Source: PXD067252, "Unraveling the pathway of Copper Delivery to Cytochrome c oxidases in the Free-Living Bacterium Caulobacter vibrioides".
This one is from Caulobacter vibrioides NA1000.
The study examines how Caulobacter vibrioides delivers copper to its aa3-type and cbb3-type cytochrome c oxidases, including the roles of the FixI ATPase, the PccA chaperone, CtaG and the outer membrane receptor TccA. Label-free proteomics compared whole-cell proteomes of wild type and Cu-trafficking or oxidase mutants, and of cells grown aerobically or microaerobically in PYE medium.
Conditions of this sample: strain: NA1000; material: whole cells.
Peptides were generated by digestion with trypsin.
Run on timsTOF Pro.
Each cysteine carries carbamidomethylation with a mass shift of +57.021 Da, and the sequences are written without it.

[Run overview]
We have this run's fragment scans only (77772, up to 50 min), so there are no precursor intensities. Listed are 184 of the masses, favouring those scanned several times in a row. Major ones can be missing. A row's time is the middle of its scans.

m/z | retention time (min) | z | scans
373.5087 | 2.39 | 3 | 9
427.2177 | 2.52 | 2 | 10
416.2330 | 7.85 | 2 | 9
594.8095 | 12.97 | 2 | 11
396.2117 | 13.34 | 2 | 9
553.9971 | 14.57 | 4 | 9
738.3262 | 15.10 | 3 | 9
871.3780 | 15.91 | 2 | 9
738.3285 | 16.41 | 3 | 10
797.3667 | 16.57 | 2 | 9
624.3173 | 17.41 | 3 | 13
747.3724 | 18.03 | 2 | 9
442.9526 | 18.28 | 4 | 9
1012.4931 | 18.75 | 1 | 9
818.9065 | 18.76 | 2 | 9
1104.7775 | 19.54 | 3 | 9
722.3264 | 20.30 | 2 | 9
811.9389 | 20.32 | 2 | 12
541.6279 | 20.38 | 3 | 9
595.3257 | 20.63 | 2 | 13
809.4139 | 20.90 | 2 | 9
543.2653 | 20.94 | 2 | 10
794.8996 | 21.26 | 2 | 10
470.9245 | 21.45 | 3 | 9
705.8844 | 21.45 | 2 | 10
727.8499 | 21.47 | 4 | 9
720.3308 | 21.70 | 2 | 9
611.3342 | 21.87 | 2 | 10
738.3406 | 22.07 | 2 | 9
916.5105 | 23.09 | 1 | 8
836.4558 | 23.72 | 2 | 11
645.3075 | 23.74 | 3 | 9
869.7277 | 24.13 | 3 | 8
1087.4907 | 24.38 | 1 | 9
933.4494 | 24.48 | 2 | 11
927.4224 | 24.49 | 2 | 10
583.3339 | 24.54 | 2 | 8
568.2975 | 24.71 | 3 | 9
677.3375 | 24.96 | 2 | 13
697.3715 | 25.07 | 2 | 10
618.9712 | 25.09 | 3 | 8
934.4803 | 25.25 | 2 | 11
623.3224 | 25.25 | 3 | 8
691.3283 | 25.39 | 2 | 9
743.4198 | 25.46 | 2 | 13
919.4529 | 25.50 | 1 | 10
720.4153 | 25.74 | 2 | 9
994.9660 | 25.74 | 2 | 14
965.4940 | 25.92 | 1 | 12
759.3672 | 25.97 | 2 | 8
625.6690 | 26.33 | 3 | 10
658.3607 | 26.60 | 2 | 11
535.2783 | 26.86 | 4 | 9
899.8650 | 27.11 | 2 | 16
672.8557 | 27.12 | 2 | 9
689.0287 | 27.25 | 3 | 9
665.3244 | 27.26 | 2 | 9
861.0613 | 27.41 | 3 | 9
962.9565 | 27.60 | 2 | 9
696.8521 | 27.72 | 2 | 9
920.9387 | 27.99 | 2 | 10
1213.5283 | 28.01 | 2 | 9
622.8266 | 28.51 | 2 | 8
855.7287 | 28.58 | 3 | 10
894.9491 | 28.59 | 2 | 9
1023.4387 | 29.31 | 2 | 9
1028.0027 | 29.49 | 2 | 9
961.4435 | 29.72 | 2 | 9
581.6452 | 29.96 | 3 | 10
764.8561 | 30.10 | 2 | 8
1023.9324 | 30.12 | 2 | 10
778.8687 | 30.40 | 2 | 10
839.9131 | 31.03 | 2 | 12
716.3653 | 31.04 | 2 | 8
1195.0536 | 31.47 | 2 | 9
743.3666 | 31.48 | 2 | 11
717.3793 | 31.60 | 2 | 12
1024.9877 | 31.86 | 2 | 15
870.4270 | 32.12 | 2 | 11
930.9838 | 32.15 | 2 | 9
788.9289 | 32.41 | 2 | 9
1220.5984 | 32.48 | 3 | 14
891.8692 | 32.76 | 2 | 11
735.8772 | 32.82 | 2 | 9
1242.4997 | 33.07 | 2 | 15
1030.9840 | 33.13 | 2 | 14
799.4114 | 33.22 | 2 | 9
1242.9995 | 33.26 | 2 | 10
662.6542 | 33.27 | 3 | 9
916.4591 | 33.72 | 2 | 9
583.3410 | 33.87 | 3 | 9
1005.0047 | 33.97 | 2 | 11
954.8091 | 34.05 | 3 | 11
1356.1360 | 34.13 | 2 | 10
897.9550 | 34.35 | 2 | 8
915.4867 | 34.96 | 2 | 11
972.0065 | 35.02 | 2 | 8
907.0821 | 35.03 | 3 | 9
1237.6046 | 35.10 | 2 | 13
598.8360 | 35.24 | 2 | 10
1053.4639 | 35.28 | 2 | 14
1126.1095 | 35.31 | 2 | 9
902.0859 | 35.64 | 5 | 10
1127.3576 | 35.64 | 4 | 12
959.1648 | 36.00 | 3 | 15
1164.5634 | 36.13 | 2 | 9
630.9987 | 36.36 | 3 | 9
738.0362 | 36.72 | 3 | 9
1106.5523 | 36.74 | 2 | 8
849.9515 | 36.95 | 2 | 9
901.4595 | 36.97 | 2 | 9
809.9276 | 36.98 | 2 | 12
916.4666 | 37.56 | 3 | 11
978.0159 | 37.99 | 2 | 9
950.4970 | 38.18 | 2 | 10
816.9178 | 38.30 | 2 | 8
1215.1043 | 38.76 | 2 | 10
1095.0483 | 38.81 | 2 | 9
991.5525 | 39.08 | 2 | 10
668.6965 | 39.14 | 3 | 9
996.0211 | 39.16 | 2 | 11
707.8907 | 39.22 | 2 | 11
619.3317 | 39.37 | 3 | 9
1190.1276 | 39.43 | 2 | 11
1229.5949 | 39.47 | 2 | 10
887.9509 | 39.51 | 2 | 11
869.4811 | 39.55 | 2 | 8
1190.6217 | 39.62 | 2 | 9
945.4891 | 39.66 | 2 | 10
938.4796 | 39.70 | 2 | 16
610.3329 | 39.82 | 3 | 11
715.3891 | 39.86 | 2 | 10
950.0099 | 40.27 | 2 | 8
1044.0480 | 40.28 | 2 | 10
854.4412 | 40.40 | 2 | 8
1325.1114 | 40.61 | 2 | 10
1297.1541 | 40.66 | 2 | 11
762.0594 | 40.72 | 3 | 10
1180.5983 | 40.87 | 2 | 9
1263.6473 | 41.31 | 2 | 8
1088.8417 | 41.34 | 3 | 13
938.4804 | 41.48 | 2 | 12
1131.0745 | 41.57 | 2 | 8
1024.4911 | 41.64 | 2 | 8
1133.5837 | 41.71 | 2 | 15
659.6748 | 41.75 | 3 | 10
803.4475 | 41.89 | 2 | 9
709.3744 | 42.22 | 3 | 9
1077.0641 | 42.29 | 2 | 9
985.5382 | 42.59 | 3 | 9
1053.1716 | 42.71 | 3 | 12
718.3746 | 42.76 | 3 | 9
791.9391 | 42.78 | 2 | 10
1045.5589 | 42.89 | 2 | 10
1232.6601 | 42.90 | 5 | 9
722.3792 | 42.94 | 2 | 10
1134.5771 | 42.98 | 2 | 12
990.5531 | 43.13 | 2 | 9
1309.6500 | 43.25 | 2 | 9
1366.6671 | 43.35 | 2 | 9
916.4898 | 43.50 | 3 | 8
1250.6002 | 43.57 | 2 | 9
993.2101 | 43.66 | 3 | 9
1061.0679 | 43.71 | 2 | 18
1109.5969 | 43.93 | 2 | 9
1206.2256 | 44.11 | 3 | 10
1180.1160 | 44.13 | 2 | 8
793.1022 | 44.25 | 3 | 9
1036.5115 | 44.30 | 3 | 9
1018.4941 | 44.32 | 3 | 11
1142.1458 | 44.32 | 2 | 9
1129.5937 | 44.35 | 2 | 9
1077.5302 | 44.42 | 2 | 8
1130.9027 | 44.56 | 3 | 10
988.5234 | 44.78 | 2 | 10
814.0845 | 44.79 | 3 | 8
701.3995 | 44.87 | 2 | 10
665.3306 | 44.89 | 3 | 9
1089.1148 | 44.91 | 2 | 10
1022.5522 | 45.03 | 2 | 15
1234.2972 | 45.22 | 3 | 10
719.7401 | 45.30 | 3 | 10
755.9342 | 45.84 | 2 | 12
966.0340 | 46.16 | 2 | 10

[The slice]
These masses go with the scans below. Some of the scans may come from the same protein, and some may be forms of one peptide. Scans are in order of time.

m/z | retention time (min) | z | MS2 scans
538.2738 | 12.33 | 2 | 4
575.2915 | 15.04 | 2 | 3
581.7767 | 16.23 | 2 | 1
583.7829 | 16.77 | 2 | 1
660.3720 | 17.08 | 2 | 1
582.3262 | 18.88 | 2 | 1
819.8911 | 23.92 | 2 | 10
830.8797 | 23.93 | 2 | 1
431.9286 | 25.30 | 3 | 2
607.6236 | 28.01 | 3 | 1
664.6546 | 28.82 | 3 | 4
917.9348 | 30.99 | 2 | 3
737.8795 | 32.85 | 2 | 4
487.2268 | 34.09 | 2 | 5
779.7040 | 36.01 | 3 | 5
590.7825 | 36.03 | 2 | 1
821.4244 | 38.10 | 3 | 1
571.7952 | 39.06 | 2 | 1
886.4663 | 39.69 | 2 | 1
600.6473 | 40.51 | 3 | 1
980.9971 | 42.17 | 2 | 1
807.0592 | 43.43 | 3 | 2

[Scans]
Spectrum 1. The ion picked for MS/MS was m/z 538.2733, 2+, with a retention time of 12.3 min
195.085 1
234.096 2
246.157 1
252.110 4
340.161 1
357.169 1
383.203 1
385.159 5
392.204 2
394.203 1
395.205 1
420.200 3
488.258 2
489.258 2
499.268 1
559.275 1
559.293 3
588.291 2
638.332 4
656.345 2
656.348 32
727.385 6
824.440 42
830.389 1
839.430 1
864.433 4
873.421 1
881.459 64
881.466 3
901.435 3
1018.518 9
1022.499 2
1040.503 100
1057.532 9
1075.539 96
Ranked matches:
  GHGPAPAGGGAAR, probability 0.99
Peak assignments:
246.157 y(2)
488.258 y(6)
559.293 y(7)
656.348 y(8)
727.385 y(9)
824.440 y(10)
881.459 y(11)
1018.518 y(12)
195.085 b(2)
252.110 b(3)
420.200 b(5)
588.291 b(7)
830.389 b(11)
901.435 b(12)
864.433 y(11)-NH3
234.096 b(3)-H2O
392.204 a(5)
1075.539 precursor
340.161 PAGGG internal

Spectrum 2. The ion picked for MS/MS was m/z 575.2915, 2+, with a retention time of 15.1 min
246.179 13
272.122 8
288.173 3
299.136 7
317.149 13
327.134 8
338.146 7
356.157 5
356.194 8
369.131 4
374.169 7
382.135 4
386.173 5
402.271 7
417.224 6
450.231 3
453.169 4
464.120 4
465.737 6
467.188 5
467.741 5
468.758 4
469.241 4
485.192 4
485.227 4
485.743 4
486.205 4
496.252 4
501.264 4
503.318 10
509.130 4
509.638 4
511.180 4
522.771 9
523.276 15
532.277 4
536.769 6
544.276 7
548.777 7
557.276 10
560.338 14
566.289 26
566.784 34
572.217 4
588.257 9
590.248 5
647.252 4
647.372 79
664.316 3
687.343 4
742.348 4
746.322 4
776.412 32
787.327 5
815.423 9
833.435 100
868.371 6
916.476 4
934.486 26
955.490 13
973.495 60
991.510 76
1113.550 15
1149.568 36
Ranked matches:
  SAGTGESGTGVVK, probability 0.99
Peak assignments:
246.179 y(2)
402.271 y(4)
503.318 y(5)
560.338 y(6)
647.372 y(7)
776.412 y(8)
833.435 y(9)
417.224 y(9)^2+
934.486 y(10)
467.741 y(10)^2+
991.510 y(11)
496.252 y(11)^2+
317.149 b(4)
374.169 b(5)
590.248 b(7)
647.252 b(8)
815.423 y(9)-H2O
916.476 y(10)-H2O
973.495 y(11)-H2O
522.771 y(12)-H2O^2+
299.136 b(4)-H2O
356.157 b(5)-H2O
485.192 b(6)-H2O
787.327 b(10)-H2O
566.289 precursor-H2O^2+
566.784 precursor-NH3^2+
1149.568 precursor

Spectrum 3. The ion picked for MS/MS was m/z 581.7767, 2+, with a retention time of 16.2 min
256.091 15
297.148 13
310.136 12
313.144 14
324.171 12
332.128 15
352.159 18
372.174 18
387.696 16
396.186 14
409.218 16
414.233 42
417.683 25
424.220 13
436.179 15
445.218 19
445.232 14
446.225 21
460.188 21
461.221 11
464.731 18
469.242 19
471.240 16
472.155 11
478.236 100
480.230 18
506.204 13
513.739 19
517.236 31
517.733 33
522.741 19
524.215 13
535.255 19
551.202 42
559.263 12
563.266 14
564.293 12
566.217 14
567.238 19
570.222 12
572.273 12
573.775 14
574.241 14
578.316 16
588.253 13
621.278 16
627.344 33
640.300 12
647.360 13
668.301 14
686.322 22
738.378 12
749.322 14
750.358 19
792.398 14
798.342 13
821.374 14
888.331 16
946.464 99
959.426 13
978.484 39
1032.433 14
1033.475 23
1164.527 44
Ranked matches:
  TDGPTNVPSM[Oxidation]K, probability 0.90
Peak assignments:
478.236 y(4)
792.398 y(7)
445.232 y(8)^2+
946.464 y(9)
414.233 y(4)-CH4SO
627.344 y(6)-CH4SO
387.696 y(7)-H2O^2+
464.731 y(9)-H2O^2+
522.741 y(10)-NH3^2+
256.091 b(3)-H2O
668.301 b(7)-NH3
332.128 PSM[Oxidation] internal

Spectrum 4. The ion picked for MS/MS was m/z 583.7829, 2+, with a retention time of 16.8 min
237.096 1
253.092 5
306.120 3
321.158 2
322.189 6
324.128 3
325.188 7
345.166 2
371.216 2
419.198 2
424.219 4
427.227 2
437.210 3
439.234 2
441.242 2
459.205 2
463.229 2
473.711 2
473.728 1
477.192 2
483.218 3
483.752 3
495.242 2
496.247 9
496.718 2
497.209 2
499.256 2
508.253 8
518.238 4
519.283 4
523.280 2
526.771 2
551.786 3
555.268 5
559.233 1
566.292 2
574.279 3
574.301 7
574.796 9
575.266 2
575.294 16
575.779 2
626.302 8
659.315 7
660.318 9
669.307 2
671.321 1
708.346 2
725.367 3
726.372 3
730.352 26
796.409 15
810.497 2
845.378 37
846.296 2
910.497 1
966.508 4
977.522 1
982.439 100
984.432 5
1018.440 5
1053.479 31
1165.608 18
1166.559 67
Ranked matches:
  IAHDAYGTYR, probability 0.99
Peak assignments:
439.234 y(3)
496.247 y(4)
659.315 y(5)
730.352 y(6)
845.378 y(7)
982.439 y(8)
1053.479 y(9)
322.189 b(3)
437.210 b(4)
508.253 b(5)
671.321 b(6)
496.718 b(9)^2+
321.158 y(2)-NH3
483.218 y(8)-NH3^2+
518.238 y(9)-H2O^2+
419.198 b(4)-H2O
575.266 precursor-NH3^2+
1166.559 precursor
253.092 HD internal
324.128 AHD internal

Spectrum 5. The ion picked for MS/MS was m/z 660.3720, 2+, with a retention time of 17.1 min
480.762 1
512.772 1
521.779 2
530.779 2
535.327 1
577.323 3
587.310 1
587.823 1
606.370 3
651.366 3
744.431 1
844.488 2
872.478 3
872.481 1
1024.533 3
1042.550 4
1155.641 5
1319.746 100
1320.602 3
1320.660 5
Ranked matches:
  RAPPIAHESTLK, probability 0.90
Peak assignments:
577.323 y(5)
535.327 b(5)
606.370 b(6)
872.478 b(8)
530.779 b(10)^2+
1042.550 b(10)-H2O
521.779 b(10)-H2O^2+
1155.641 b(11)-H2O
651.366 precursor-H2O^2+
1319.746 precursor

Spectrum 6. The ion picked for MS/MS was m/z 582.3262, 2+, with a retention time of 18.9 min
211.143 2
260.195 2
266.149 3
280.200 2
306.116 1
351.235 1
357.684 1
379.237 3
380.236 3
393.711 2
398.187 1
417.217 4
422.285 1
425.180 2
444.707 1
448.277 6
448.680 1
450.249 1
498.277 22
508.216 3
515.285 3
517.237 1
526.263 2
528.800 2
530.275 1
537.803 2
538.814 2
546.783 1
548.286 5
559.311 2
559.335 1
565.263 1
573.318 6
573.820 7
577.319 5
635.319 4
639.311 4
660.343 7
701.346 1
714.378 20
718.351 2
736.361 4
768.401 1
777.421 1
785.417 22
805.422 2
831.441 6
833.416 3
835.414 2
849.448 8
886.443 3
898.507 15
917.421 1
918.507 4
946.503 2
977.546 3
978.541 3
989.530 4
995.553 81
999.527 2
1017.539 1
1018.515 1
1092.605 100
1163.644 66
Ranked matches:
  APPIAHESTLK, probability 0.99
Peak assignments:
260.195 y(2)
448.277 y(4)
577.319 y(5)
714.378 y(6)
785.417 y(7)
898.507 y(8)
995.553 y(9)
498.277 y(9)^2+
1092.605 y(10)
266.149 b(3)
379.237 b(4)
1017.539 b(10)
559.311 y(5)-H2O
977.546 y(9)-H2O
537.803 y(10)-H2O^2+
886.443 b(9)-H2O
999.527 b(10)-H2O
573.318 precursor-H2O^2+
1163.644 precursor
211.143 PI internal
425.180 AHES internal
548.286 PIAHE internal
635.319 PIAHES internal
573.820 precursor-H2O^2+ isotope
978.541 y(9)-H2O isotope

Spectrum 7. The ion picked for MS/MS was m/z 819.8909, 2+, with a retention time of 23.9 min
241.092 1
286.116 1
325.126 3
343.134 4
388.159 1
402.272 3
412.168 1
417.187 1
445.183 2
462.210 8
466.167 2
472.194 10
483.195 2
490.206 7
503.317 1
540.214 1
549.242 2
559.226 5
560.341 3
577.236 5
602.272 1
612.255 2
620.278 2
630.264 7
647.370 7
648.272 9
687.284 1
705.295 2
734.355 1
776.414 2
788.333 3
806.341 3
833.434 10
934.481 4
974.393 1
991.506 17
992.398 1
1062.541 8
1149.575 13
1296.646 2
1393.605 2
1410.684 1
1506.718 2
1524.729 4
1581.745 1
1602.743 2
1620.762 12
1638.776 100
Against scan 2, the neutral mass is about 489.20 Da heavier. The peaks in common include scan 2's y(4), y(5), y(6), y(7), y(8), y(9), y(10) and y(11). Moved by the same mass: scan 2's b(4) to 806.341 (b(11) here).
Ranked matches:
  GGGGGGFSAGTGESGTGVVK, probability 0.99
Peak assignments:
402.272 y(4)
503.317 y(5)
560.341 y(6)
647.370 y(7)
776.414 y(8)
833.434 y(9)
934.481 y(10)
991.506 y(11)
1062.541 y(12)
1149.575 y(13)
1296.646 y(14)
1410.684 y(16)
734.355 y(17)^2+
1524.729 y(18)
1581.745 y(19)
286.116 b(5)
343.134 b(6)
490.206 b(7)
577.236 b(8)
648.272 b(9)
705.295 b(10)
806.341 b(11)
992.398 b(13)
1393.605 b(18)
1506.718 y(18)-H2O
325.126 b(6)-H2O
472.194 b(7)-H2O
559.226 b(8)-H2O
630.264 b(9)-H2O
687.284 b(10)-H2O
788.333 b(11)-H2O
974.393 b(13)-H2O
462.210 a(7)
549.242 a(8)
620.278 a(9)
1638.776 precursor

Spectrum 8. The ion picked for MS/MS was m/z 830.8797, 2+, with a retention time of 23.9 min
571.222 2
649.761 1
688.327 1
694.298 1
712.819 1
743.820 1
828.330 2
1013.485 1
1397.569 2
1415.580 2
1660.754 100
Ranked matches:
  GGGGGGFSAGTGESGTGVVK and a sodium ion in place of a proton (+21.982 Da), position not fixed by the fragments, probability 0.40
  anything else, probability 0.60
Peak assignments:
1013.485 y(11)
688.327 y(15)^2+
1415.580 b(18)
1397.569 b(18)-H2O
1660.754 precursor

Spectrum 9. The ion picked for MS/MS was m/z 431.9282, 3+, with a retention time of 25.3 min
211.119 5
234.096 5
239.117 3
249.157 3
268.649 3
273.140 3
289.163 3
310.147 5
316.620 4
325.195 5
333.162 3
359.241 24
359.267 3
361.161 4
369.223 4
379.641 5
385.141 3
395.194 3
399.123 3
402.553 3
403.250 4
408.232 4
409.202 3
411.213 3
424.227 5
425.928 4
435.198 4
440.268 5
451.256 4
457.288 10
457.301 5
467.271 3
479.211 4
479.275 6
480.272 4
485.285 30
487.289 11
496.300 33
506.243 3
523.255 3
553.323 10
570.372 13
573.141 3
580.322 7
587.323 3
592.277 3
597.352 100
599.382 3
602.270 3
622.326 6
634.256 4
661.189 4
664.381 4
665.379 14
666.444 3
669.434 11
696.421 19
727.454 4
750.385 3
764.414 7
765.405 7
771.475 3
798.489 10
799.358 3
Ranked matches:
  RINTLVTHALR, probability 0.99
Peak assignments:
359.241 y(3)
496.300 y(4)
597.352 y(5)
696.421 y(6)
485.285 b(4)
798.489 b(7)
479.275 y(4)-NH3
580.322 y(5)-NH3
467.271 b(4)-H2O
457.288 a(4)
425.928 precursor-H2O^3+
211.119 TH-CO internal
239.117 TH internal

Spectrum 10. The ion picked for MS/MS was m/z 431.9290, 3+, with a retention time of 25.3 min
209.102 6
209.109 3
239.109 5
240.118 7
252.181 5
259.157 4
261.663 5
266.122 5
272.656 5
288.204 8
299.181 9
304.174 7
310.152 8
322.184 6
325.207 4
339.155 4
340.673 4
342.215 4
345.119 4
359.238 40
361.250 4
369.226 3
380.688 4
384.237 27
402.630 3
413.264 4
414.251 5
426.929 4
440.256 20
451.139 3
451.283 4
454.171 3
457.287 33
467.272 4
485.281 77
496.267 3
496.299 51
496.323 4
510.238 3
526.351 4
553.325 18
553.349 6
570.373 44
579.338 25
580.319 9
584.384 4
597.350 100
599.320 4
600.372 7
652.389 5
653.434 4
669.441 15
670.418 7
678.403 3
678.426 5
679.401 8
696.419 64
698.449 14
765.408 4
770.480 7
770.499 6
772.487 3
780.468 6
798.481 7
The same precursor as scan 9 and at about the same time. The peaks in common include scan 9's b(4), b(7), y(3), y(4), y(5) and y(6).
Ranked matches:
  RINTLVTHALR, probability 0.99
Peak assignments:
288.204 y(2)
359.238 y(3)
496.299 y(4)
597.350 y(5)
299.181 y(5)^2+
696.419 y(6)
384.237 b(3)
485.281 b(4)
798.481 b(7)
342.215 y(3)-NH3
579.338 y(5)-H2O
580.319 y(5)-NH3
678.403 y(6)-H2O
679.401 y(6)-NH3
252.181 b(2)-H2O
467.272 b(4)-H2O
780.468 b(7)-H2O
457.287 a(4)
310.152 THA internal

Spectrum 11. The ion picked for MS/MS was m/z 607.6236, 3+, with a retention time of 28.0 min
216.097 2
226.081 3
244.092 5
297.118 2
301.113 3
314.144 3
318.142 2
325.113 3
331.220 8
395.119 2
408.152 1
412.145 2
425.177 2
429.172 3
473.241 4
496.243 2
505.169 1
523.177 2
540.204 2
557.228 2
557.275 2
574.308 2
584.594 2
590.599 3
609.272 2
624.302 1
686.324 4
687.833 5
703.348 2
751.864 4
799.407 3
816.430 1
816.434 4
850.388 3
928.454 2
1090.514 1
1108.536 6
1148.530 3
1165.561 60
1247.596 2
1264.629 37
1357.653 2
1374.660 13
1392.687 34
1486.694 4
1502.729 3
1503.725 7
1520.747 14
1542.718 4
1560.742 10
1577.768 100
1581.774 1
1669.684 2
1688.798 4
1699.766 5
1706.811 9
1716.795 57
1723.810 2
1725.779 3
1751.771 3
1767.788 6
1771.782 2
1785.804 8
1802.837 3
Ranked matches:
  NEGQQVGYELEQDRR, probability 0.99
Peak assignments:
331.220 y(2)
574.308 y(4)
703.348 y(5)
816.434 y(6)
473.241 y(7)^2+
1108.536 y(8)
1165.561 y(9)
1264.629 y(10)
1392.687 y(11)
1520.747 y(12)
1577.768 y(13)
1706.811 y(14)
244.092 b(2)
301.113 b(3)
429.172 b(4)
557.228 b(5)
557.275 y(4)-NH3
686.324 y(5)-NH3
799.407 y(6)-NH3
928.454 y(7)-NH3
1148.530 y(9)-NH3
1247.596 y(10)-NH3
624.302 y(10)-NH3^2+
1502.729 y(12)-H2O
1503.725 y(12)-NH3
1560.742 y(13)-NH3
1688.798 y(14)-H2O
226.081 b(2)-H2O
412.145 b(4)-NH3
540.204 b(5)-NH3
216.097 a(2)
314.144 GQQ internal

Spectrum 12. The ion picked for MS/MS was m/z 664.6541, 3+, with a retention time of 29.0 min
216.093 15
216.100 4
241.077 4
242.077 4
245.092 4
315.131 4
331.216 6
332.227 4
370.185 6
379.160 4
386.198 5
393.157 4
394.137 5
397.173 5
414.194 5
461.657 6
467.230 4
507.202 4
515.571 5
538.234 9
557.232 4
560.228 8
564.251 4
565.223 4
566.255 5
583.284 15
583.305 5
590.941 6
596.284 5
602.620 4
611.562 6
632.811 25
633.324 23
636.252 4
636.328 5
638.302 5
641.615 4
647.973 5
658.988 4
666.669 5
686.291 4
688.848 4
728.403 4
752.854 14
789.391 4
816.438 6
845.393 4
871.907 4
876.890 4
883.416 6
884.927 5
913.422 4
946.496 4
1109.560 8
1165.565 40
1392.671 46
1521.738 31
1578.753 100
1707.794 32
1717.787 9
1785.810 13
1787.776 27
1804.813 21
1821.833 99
Ranked matches:
  GLN[Deamidated]EGQQVGYELEQDRR, probability 0.25
  GLNEGQ[Deamidated]QVGYELEQDRR, probability 0.20
  GLNEGQQVGYELEQDRR via the M+1 peak, probability 0.20
  GLNEGQQ[Deamidated]VGYELEQDRR, probability 0.20
Peak assignments, assuming the first:
331.216 y(2)
816.438 y(6)
1165.565 y(9)
583.284 y(9)^2+
632.811 y(10)^2+
1392.671 y(11)
789.391 y(13)^2+
1821.833 y(15)
845.393 y(14)-NH3^2+
1804.813 y(15)-NH3
397.173 b(4)-H2O
658.988 precursor-NH3^3+
315.131 EGQ internal

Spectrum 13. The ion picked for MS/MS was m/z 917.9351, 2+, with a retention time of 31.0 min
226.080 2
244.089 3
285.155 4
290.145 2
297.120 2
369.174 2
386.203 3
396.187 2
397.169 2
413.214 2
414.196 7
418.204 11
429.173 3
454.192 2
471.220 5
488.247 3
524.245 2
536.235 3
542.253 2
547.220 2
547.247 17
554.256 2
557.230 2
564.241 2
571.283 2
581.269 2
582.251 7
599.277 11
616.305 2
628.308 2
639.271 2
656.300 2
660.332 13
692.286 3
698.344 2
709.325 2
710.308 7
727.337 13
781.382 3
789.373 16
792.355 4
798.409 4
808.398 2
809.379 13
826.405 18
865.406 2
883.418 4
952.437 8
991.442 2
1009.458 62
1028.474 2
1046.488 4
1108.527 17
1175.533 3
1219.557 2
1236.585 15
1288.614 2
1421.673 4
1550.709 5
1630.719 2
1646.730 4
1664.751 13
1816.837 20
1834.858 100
Ranked matches:
  GLNEGQQVGYELEQDR, probability 0.99
Peak assignments:
290.145 y(2)
418.204 y(3)
547.247 y(4)
660.332 y(5)
789.373 y(6)
952.437 y(7)
1009.458 y(8)
1108.527 y(9)
1236.585 y(10)
1421.673 y(12)
1550.709 y(13)
1664.751 y(14)
285.155 b(3)
414.196 b(4)
471.220 b(5)
599.277 b(6)
727.337 b(7)
826.405 b(8)
1046.488 b(10)
1175.533 b(11)
1288.614 b(12)
991.442 y(8)-H2O
1219.557 y(10)-NH3
1646.730 y(14)-H2O
396.187 b(4)-H2O
397.169 b(4)-NH3
454.192 b(5)-NH3
581.269 b(6)-H2O
582.251 b(6)-NH3
709.325 b(7)-H2O
710.308 b(7)-NH3
808.398 b(8)-H2O
809.379 b(8)-NH3
1028.474 b(10)-H2O
386.203 a(4)
571.283 a(6)
798.409 a(8)
1834.858 precursor
413.214 GQQV internal
429.173 NEGQ internal

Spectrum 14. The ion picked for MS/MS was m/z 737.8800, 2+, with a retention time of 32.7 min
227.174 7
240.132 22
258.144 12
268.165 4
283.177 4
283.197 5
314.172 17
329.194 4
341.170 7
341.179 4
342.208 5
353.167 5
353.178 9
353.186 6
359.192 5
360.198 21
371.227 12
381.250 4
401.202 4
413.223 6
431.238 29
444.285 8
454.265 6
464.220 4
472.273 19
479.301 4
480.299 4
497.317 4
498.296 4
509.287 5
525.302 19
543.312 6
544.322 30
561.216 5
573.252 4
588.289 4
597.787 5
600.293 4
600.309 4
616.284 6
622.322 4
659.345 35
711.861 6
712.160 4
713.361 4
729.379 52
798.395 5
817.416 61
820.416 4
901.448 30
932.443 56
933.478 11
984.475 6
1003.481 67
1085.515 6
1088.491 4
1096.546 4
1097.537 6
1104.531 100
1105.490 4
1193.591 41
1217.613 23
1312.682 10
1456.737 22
Ranked matches:
  GSLLTADSADIAGQR, probability 0.99
Peak assignments:
360.198 y(3)
431.238 y(4)
544.322 y(5)
659.345 y(6)
817.416 y(8)
932.443 y(9)
1003.481 y(10)
1104.531 y(11)
1217.613 y(12)
258.144 b(3)
371.227 b(4)
472.273 b(5)
543.312 b(6)
413.223 y(4)-H2O
713.361 y(7)-NH3
600.309 y(12)-H2O^2+
1312.682 y(13)-H2O
240.132 b(3)-H2O
454.265 b(5)-H2O
525.302 b(6)-H2O
798.395 b(9)-H2O
1097.537 b(12)-H2O
227.174 LL internal
401.202 LTAD internal

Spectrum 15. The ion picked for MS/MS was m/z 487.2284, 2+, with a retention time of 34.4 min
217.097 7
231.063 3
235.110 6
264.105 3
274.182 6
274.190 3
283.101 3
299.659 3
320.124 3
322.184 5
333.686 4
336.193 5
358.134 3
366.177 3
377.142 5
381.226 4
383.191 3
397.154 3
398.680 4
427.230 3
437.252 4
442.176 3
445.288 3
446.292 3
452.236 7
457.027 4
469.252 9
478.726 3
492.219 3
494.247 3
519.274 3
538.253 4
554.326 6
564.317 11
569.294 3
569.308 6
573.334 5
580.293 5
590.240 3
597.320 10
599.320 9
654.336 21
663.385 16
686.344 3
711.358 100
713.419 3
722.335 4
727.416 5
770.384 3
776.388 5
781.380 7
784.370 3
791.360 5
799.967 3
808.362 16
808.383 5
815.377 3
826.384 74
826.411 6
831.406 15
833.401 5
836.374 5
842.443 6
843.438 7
Ranked matches:
  FDGGQFFR, probability 0.99
Peak assignments:
322.184 y(2)
469.252 y(3)
597.320 y(4)
654.336 y(5)
711.358 y(6)
826.384 y(7)
320.124 b(3)
377.142 b(4)
452.236 y(3)-NH3
580.293 y(4)-NH3
808.383 y(7)-H2O
235.110 a(2)
478.726 precursor-NH3^2+
358.134 DGGQ internal

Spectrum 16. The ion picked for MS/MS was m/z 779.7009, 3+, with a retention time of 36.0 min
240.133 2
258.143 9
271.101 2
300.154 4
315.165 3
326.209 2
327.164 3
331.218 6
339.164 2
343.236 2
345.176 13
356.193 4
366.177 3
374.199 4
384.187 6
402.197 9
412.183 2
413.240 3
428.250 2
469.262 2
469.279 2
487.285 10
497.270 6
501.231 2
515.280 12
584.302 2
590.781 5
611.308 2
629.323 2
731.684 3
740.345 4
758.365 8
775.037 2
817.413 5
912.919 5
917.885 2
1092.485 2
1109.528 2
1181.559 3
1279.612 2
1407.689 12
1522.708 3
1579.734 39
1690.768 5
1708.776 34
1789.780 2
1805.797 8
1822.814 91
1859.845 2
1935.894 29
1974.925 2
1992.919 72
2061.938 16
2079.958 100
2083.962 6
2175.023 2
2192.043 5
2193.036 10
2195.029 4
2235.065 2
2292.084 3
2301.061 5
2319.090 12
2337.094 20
Ranked matches:
  SGLSGLNEGDQVAYELEEDRR, probability 0.99
Peak assignments:
331.218 y(2)
817.413 y(6)
1109.528 y(8)
590.781 y(9)^2+
1279.612 y(10)
1407.689 y(11)
1522.708 y(12)
1579.734 y(13)
1708.776 y(14)
1822.814 y(15)
1935.894 y(16)
1992.919 y(17)
2079.958 y(18)
2193.036 y(19)
731.684 y(19)^3+
258.143 b(3)
345.176 b(4)
402.197 b(5)
515.280 b(6)
629.323 b(7)
758.365 b(8)
1092.485 y(8)-NH3
1690.768 y(14)-H2O
1805.797 y(15)-NH3
1974.925 y(17)-H2O
2061.938 y(18)-H2O
2175.023 y(19)-H2O
240.133 b(3)-H2O
327.164 b(4)-H2O
384.187 b(5)-H2O
497.270 b(6)-H2O
611.308 b(7)-H2O
374.199 a(5)
487.285 a(6)
2337.094 precursor
315.165 GLSG internal

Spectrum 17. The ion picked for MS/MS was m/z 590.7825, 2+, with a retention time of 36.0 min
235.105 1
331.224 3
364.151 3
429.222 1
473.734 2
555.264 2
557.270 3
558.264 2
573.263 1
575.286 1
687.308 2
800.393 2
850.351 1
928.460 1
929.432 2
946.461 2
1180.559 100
Ranked matches:
  AYELEEDRR, probability 0.99
Peak assignments:
331.224 y(2)
575.286 y(4)
946.461 y(7)
473.734 y(7)^2+
555.264 y(8)^2+
235.105 b(2)
364.151 b(3)
850.351 b(7)
429.222 y(3)-NH3
557.270 y(4)-H2O
558.264 y(4)-NH3
687.308 y(5)-NH3
800.393 y(6)-NH3
928.460 y(7)-H2O
929.432 y(7)-NH3
1180.559 precursor

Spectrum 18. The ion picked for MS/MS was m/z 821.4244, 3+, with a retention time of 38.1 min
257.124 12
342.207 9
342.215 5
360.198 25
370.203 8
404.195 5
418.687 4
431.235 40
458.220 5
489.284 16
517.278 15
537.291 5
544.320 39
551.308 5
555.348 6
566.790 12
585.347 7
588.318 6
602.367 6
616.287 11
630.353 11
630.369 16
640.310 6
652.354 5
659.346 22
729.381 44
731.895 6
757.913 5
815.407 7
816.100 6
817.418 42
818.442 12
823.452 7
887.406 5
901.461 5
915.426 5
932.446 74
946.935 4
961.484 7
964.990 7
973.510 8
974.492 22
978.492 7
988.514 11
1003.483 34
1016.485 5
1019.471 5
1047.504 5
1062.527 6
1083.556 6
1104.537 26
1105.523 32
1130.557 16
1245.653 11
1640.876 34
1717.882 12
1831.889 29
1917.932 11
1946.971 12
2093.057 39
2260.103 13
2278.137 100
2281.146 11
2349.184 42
Against scan 14, the neutral mass is about 987.51 Da heavier. Shared peaks include that scan's y(3), y(4), y(5), y(6), y(8), y(9), y(10) and y(11). Moved by the same mass: scan 14's b(3) to 1245.653 (b(13) here).
Ranked matches:
  LAGGAFIDDKGSLLTADSADIAGQR, probability 0.99
Peak assignments:
360.198 y(3)
431.235 y(4)
544.320 y(5)
659.346 y(6)
817.418 y(8)
932.446 y(9)
1003.483 y(10)
1104.537 y(11)
1717.882 y(17)
973.510 y(19)^2+
2093.057 y(20)
2278.137 y(23)
2349.184 y(24)
370.203 b(5)
517.278 b(6)
630.353 b(7)
988.514 b(10)
566.790 b(12)^2+
1245.653 b(13)
915.426 y(9)-NH3
458.220 y(9)-NH3^2+
964.990 y(19)-NH3^2+
2260.103 y(23)-H2O
1130.557 y(23)-H2O^2+
342.215 a(5)
489.284 a(6)
602.367 a(7)
815.407 precursor-H2O^3+
257.124 AGQ internal

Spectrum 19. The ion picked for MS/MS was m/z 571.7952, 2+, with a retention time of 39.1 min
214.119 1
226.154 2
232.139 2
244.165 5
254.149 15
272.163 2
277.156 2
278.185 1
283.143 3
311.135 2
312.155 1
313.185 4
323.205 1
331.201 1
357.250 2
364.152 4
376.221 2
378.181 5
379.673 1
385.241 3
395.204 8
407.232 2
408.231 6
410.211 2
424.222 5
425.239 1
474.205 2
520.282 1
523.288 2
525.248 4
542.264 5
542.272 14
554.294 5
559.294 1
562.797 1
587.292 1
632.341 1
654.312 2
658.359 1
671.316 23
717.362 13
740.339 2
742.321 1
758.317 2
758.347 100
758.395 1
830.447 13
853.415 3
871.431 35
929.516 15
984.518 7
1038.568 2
Ranked matches:
  GTLLSEFYGR, probability 0.99
Peak assignments:
232.139 y(2)
395.204 y(3)
542.272 y(4)
671.316 y(5)
758.347 y(6)
379.673 y(6)^2+
871.431 y(7)
984.518 y(8)
272.163 b(3)
385.241 b(4)
378.181 y(3)-NH3
525.248 y(4)-NH3
740.339 y(6)-H2O
853.415 y(7)-H2O
254.149 b(3)-H2O
244.165 a(3)
357.250 a(4)
562.797 precursor-H2O^2+
364.152 SEF internal

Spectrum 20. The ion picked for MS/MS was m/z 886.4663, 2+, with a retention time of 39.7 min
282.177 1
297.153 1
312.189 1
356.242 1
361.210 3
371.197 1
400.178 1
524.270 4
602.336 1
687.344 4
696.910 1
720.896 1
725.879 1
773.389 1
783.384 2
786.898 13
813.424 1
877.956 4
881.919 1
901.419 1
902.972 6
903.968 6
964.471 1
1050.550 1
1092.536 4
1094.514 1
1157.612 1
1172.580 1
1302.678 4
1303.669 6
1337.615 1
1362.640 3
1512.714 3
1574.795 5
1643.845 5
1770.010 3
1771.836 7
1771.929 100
Ranked matches:
  KAPITAENFLYYVDK, probability 0.99
Peak assignments:
361.210 y(3)
524.270 y(4)
687.344 y(5)
1362.640 y(11)
786.898 y(13)^2+
1643.845 y(14)
813.424 b(14)^2+
783.384 y(6)-NH3
1172.580 y(9)-H2O
877.956 precursor-NH3^2+
1771.929 precursor

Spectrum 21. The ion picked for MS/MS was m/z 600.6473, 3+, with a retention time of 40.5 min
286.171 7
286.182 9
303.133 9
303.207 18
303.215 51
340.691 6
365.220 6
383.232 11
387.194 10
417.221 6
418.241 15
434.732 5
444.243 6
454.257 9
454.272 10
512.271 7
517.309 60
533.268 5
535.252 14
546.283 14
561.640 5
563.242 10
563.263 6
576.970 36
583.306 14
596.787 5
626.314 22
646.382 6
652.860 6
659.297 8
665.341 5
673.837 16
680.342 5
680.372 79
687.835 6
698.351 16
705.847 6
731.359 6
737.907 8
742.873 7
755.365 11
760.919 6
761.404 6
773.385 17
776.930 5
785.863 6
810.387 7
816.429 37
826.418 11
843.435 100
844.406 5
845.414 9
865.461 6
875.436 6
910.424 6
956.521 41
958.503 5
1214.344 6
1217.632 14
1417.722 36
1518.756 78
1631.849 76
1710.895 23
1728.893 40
Ranked matches:
  APITAENFLYYVDKR, probability 0.99
Peak assignments:
303.215 y(2)
418.241 y(3)
517.309 y(4)
680.372 y(5)
340.691 y(5)^2+
843.435 y(6)
956.521 y(7)
1217.632 y(9)
673.837 y(10)^2+
1417.722 y(11)
1518.756 y(12)
1631.849 y(13)
816.429 y(13)^2+
1728.893 y(14)
576.970 y(14)^3+
383.232 b(4)
454.272 b(5)
583.306 b(6)
286.182 y(2)-NH3
1710.895 y(14)-H2O
365.220 b(4)-H2O
826.418 b(8)-H2O
512.271 PITAE internal
626.314 PITAEN internal

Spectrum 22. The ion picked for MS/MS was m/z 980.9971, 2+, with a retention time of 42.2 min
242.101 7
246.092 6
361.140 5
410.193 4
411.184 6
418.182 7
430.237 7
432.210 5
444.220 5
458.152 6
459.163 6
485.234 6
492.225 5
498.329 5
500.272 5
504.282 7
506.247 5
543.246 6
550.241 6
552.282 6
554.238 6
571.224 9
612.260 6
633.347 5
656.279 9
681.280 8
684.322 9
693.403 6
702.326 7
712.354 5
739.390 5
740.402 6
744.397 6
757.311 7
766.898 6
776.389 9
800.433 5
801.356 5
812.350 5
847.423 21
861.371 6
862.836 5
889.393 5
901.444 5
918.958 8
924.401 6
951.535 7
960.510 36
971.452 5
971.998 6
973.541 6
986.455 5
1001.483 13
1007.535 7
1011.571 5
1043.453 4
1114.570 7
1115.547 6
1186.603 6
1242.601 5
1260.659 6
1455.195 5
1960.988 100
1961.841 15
Ranked matches:
  LSDGSEIDALLASGQSLER, probability 0.90
Peak assignments:
504.282 y(4)
776.389 y(7)
847.423 y(8)
960.510 y(9)
702.326 b(7)
1001.483 b(10)
1114.570 b(11)
571.224 b(6)-H2O
684.322 b(7)-H2O
971.998 precursor-H2O^2+
1960.988 precursor

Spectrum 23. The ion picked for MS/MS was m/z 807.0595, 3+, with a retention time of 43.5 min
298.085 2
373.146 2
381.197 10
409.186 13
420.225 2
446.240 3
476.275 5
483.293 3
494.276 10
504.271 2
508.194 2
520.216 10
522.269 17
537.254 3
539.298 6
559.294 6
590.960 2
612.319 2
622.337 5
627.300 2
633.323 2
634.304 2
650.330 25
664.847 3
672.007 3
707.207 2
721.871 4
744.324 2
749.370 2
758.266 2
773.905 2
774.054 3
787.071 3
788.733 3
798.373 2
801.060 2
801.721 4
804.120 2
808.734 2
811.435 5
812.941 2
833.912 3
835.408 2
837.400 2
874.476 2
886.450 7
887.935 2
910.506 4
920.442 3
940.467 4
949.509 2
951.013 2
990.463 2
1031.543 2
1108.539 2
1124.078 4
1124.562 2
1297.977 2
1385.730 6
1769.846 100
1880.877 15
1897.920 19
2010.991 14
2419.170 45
Ranked matches:
  GFGFIQPDN[Deamidated]GGGDVFVHISAVER, probability 0.85
  anything else, probability 0.15
Peak assignments:
811.435 y(7)
910.506 y(8)
664.847 y(12)^2+
1385.730 y(13)
721.871 y(14)^2+
1769.846 y(17)
1897.920 y(18)
2010.991 y(19)
409.186 b(4)
522.269 b(5)
650.330 b(6)
1880.877 y(18)-NH3
940.467 y(18)-H2O^2+
494.276 a(5)
622.337 a(6)
801.060 precursor-H2O^3+
2419.170 precursor
446.240 GFIQ internal

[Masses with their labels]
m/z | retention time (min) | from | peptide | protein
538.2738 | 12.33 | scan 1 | GHGPAPAGGGAAR | cspC
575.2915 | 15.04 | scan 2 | SAGTGESGTGVVK | cspC
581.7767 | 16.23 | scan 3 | TDGPTNVPSM[Oxidation]K | peptidylprolyl isomerase (A0A0H3C5B3)
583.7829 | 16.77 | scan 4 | IAHDAYGTYR | YjgP/YjgQ family membrane permease (A0A0H3C6S8)
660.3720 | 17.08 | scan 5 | RAPPIAHESTLK | peptidylprolyl isomerase (A0A0H3C5B3)
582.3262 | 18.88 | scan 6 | APPIAHESTLK | peptidylprolyl isomerase (A0A0H3C5B3)
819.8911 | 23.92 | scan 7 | GGGGGGFSAGTGESGTGVVK | cspC
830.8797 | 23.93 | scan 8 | GGGGGGFSAGTGESGTGVVK plus a sodium ion in place of a proton (+21.982 Da), site not determined (only a guess) | cspC, if the peptide is right
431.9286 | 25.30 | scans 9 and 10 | RINTLVTHALR | YjgP/YjgQ family membrane permease (A0A0H3C6S8)
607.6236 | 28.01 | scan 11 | NEGQQVGYELEQDRR | cspC
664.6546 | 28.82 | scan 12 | GLN[Deamidated]EGQQVGYELEQDRR (modification uncertain) | cspC
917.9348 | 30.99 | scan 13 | GLNEGQQVGYELEQDR | cspC
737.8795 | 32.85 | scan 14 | GSLLTADSADIAGQR | YjgP/YjgQ family membrane permease (A0A0H3C6S8)
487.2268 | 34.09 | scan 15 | FDGGQFFR | peptidylprolyl isomerase (A0A0H3C5B3)
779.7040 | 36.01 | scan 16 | SGLSGLNEGDQVAYELEEDRR | cspC
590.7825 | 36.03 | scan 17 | AYELEEDRR | cspC
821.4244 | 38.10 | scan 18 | LAGGAFIDDKGSLLTADSADIAGQR | YjgP/YjgQ family membrane permease (A0A0H3C6S8)
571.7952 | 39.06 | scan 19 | GTLLSEFYGR | YjgP/YjgQ family membrane permease (A0A0H3C6S8)
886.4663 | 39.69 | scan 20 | KAPITAENFLYYVDK | peptidylprolyl isomerase (A0A0H3C5B3)
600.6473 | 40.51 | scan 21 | APITAENFLYYVDKR | peptidylprolyl isomerase (A0A0H3C5B3)
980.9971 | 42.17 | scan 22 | LSDGSEIDALLASGQSLER | YjgP/YjgQ family membrane permease (A0A0H3C6S8)
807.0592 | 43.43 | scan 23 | GFGFIQPDN[Deamidated]GGGDVFVHISAVER | cspC

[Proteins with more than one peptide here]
- Scans 1, 2, 7, 11, 12, 13, 16, 17 and 23: 9 peptides of Cold shock protein (cspC, D9HP82). These scans cover residues 37-57, 70-82, 95-114, 121-143 and 148-164 of its 176 residues. Scan 8 may belong here too.
- Scans 3, 5, 6, 15, 20 and 21: 6 peptides of peptidylprolyl isomerase (CCNA_01030, A0A0H3C5B3). These scans cover residues 53-68, 70-77, 100-111 and 179-189 of its 205 residues.
- Scans 4, 9, 10, 14, 18, 19 and 22: 6 peptides of YjgP/YjgQ family membrane permease (CCNA_01214, A0A0H3C6S8). These scans cover residues 90-108, 155-179, 223-232, 281-290 and 385-395 of its 406 residues.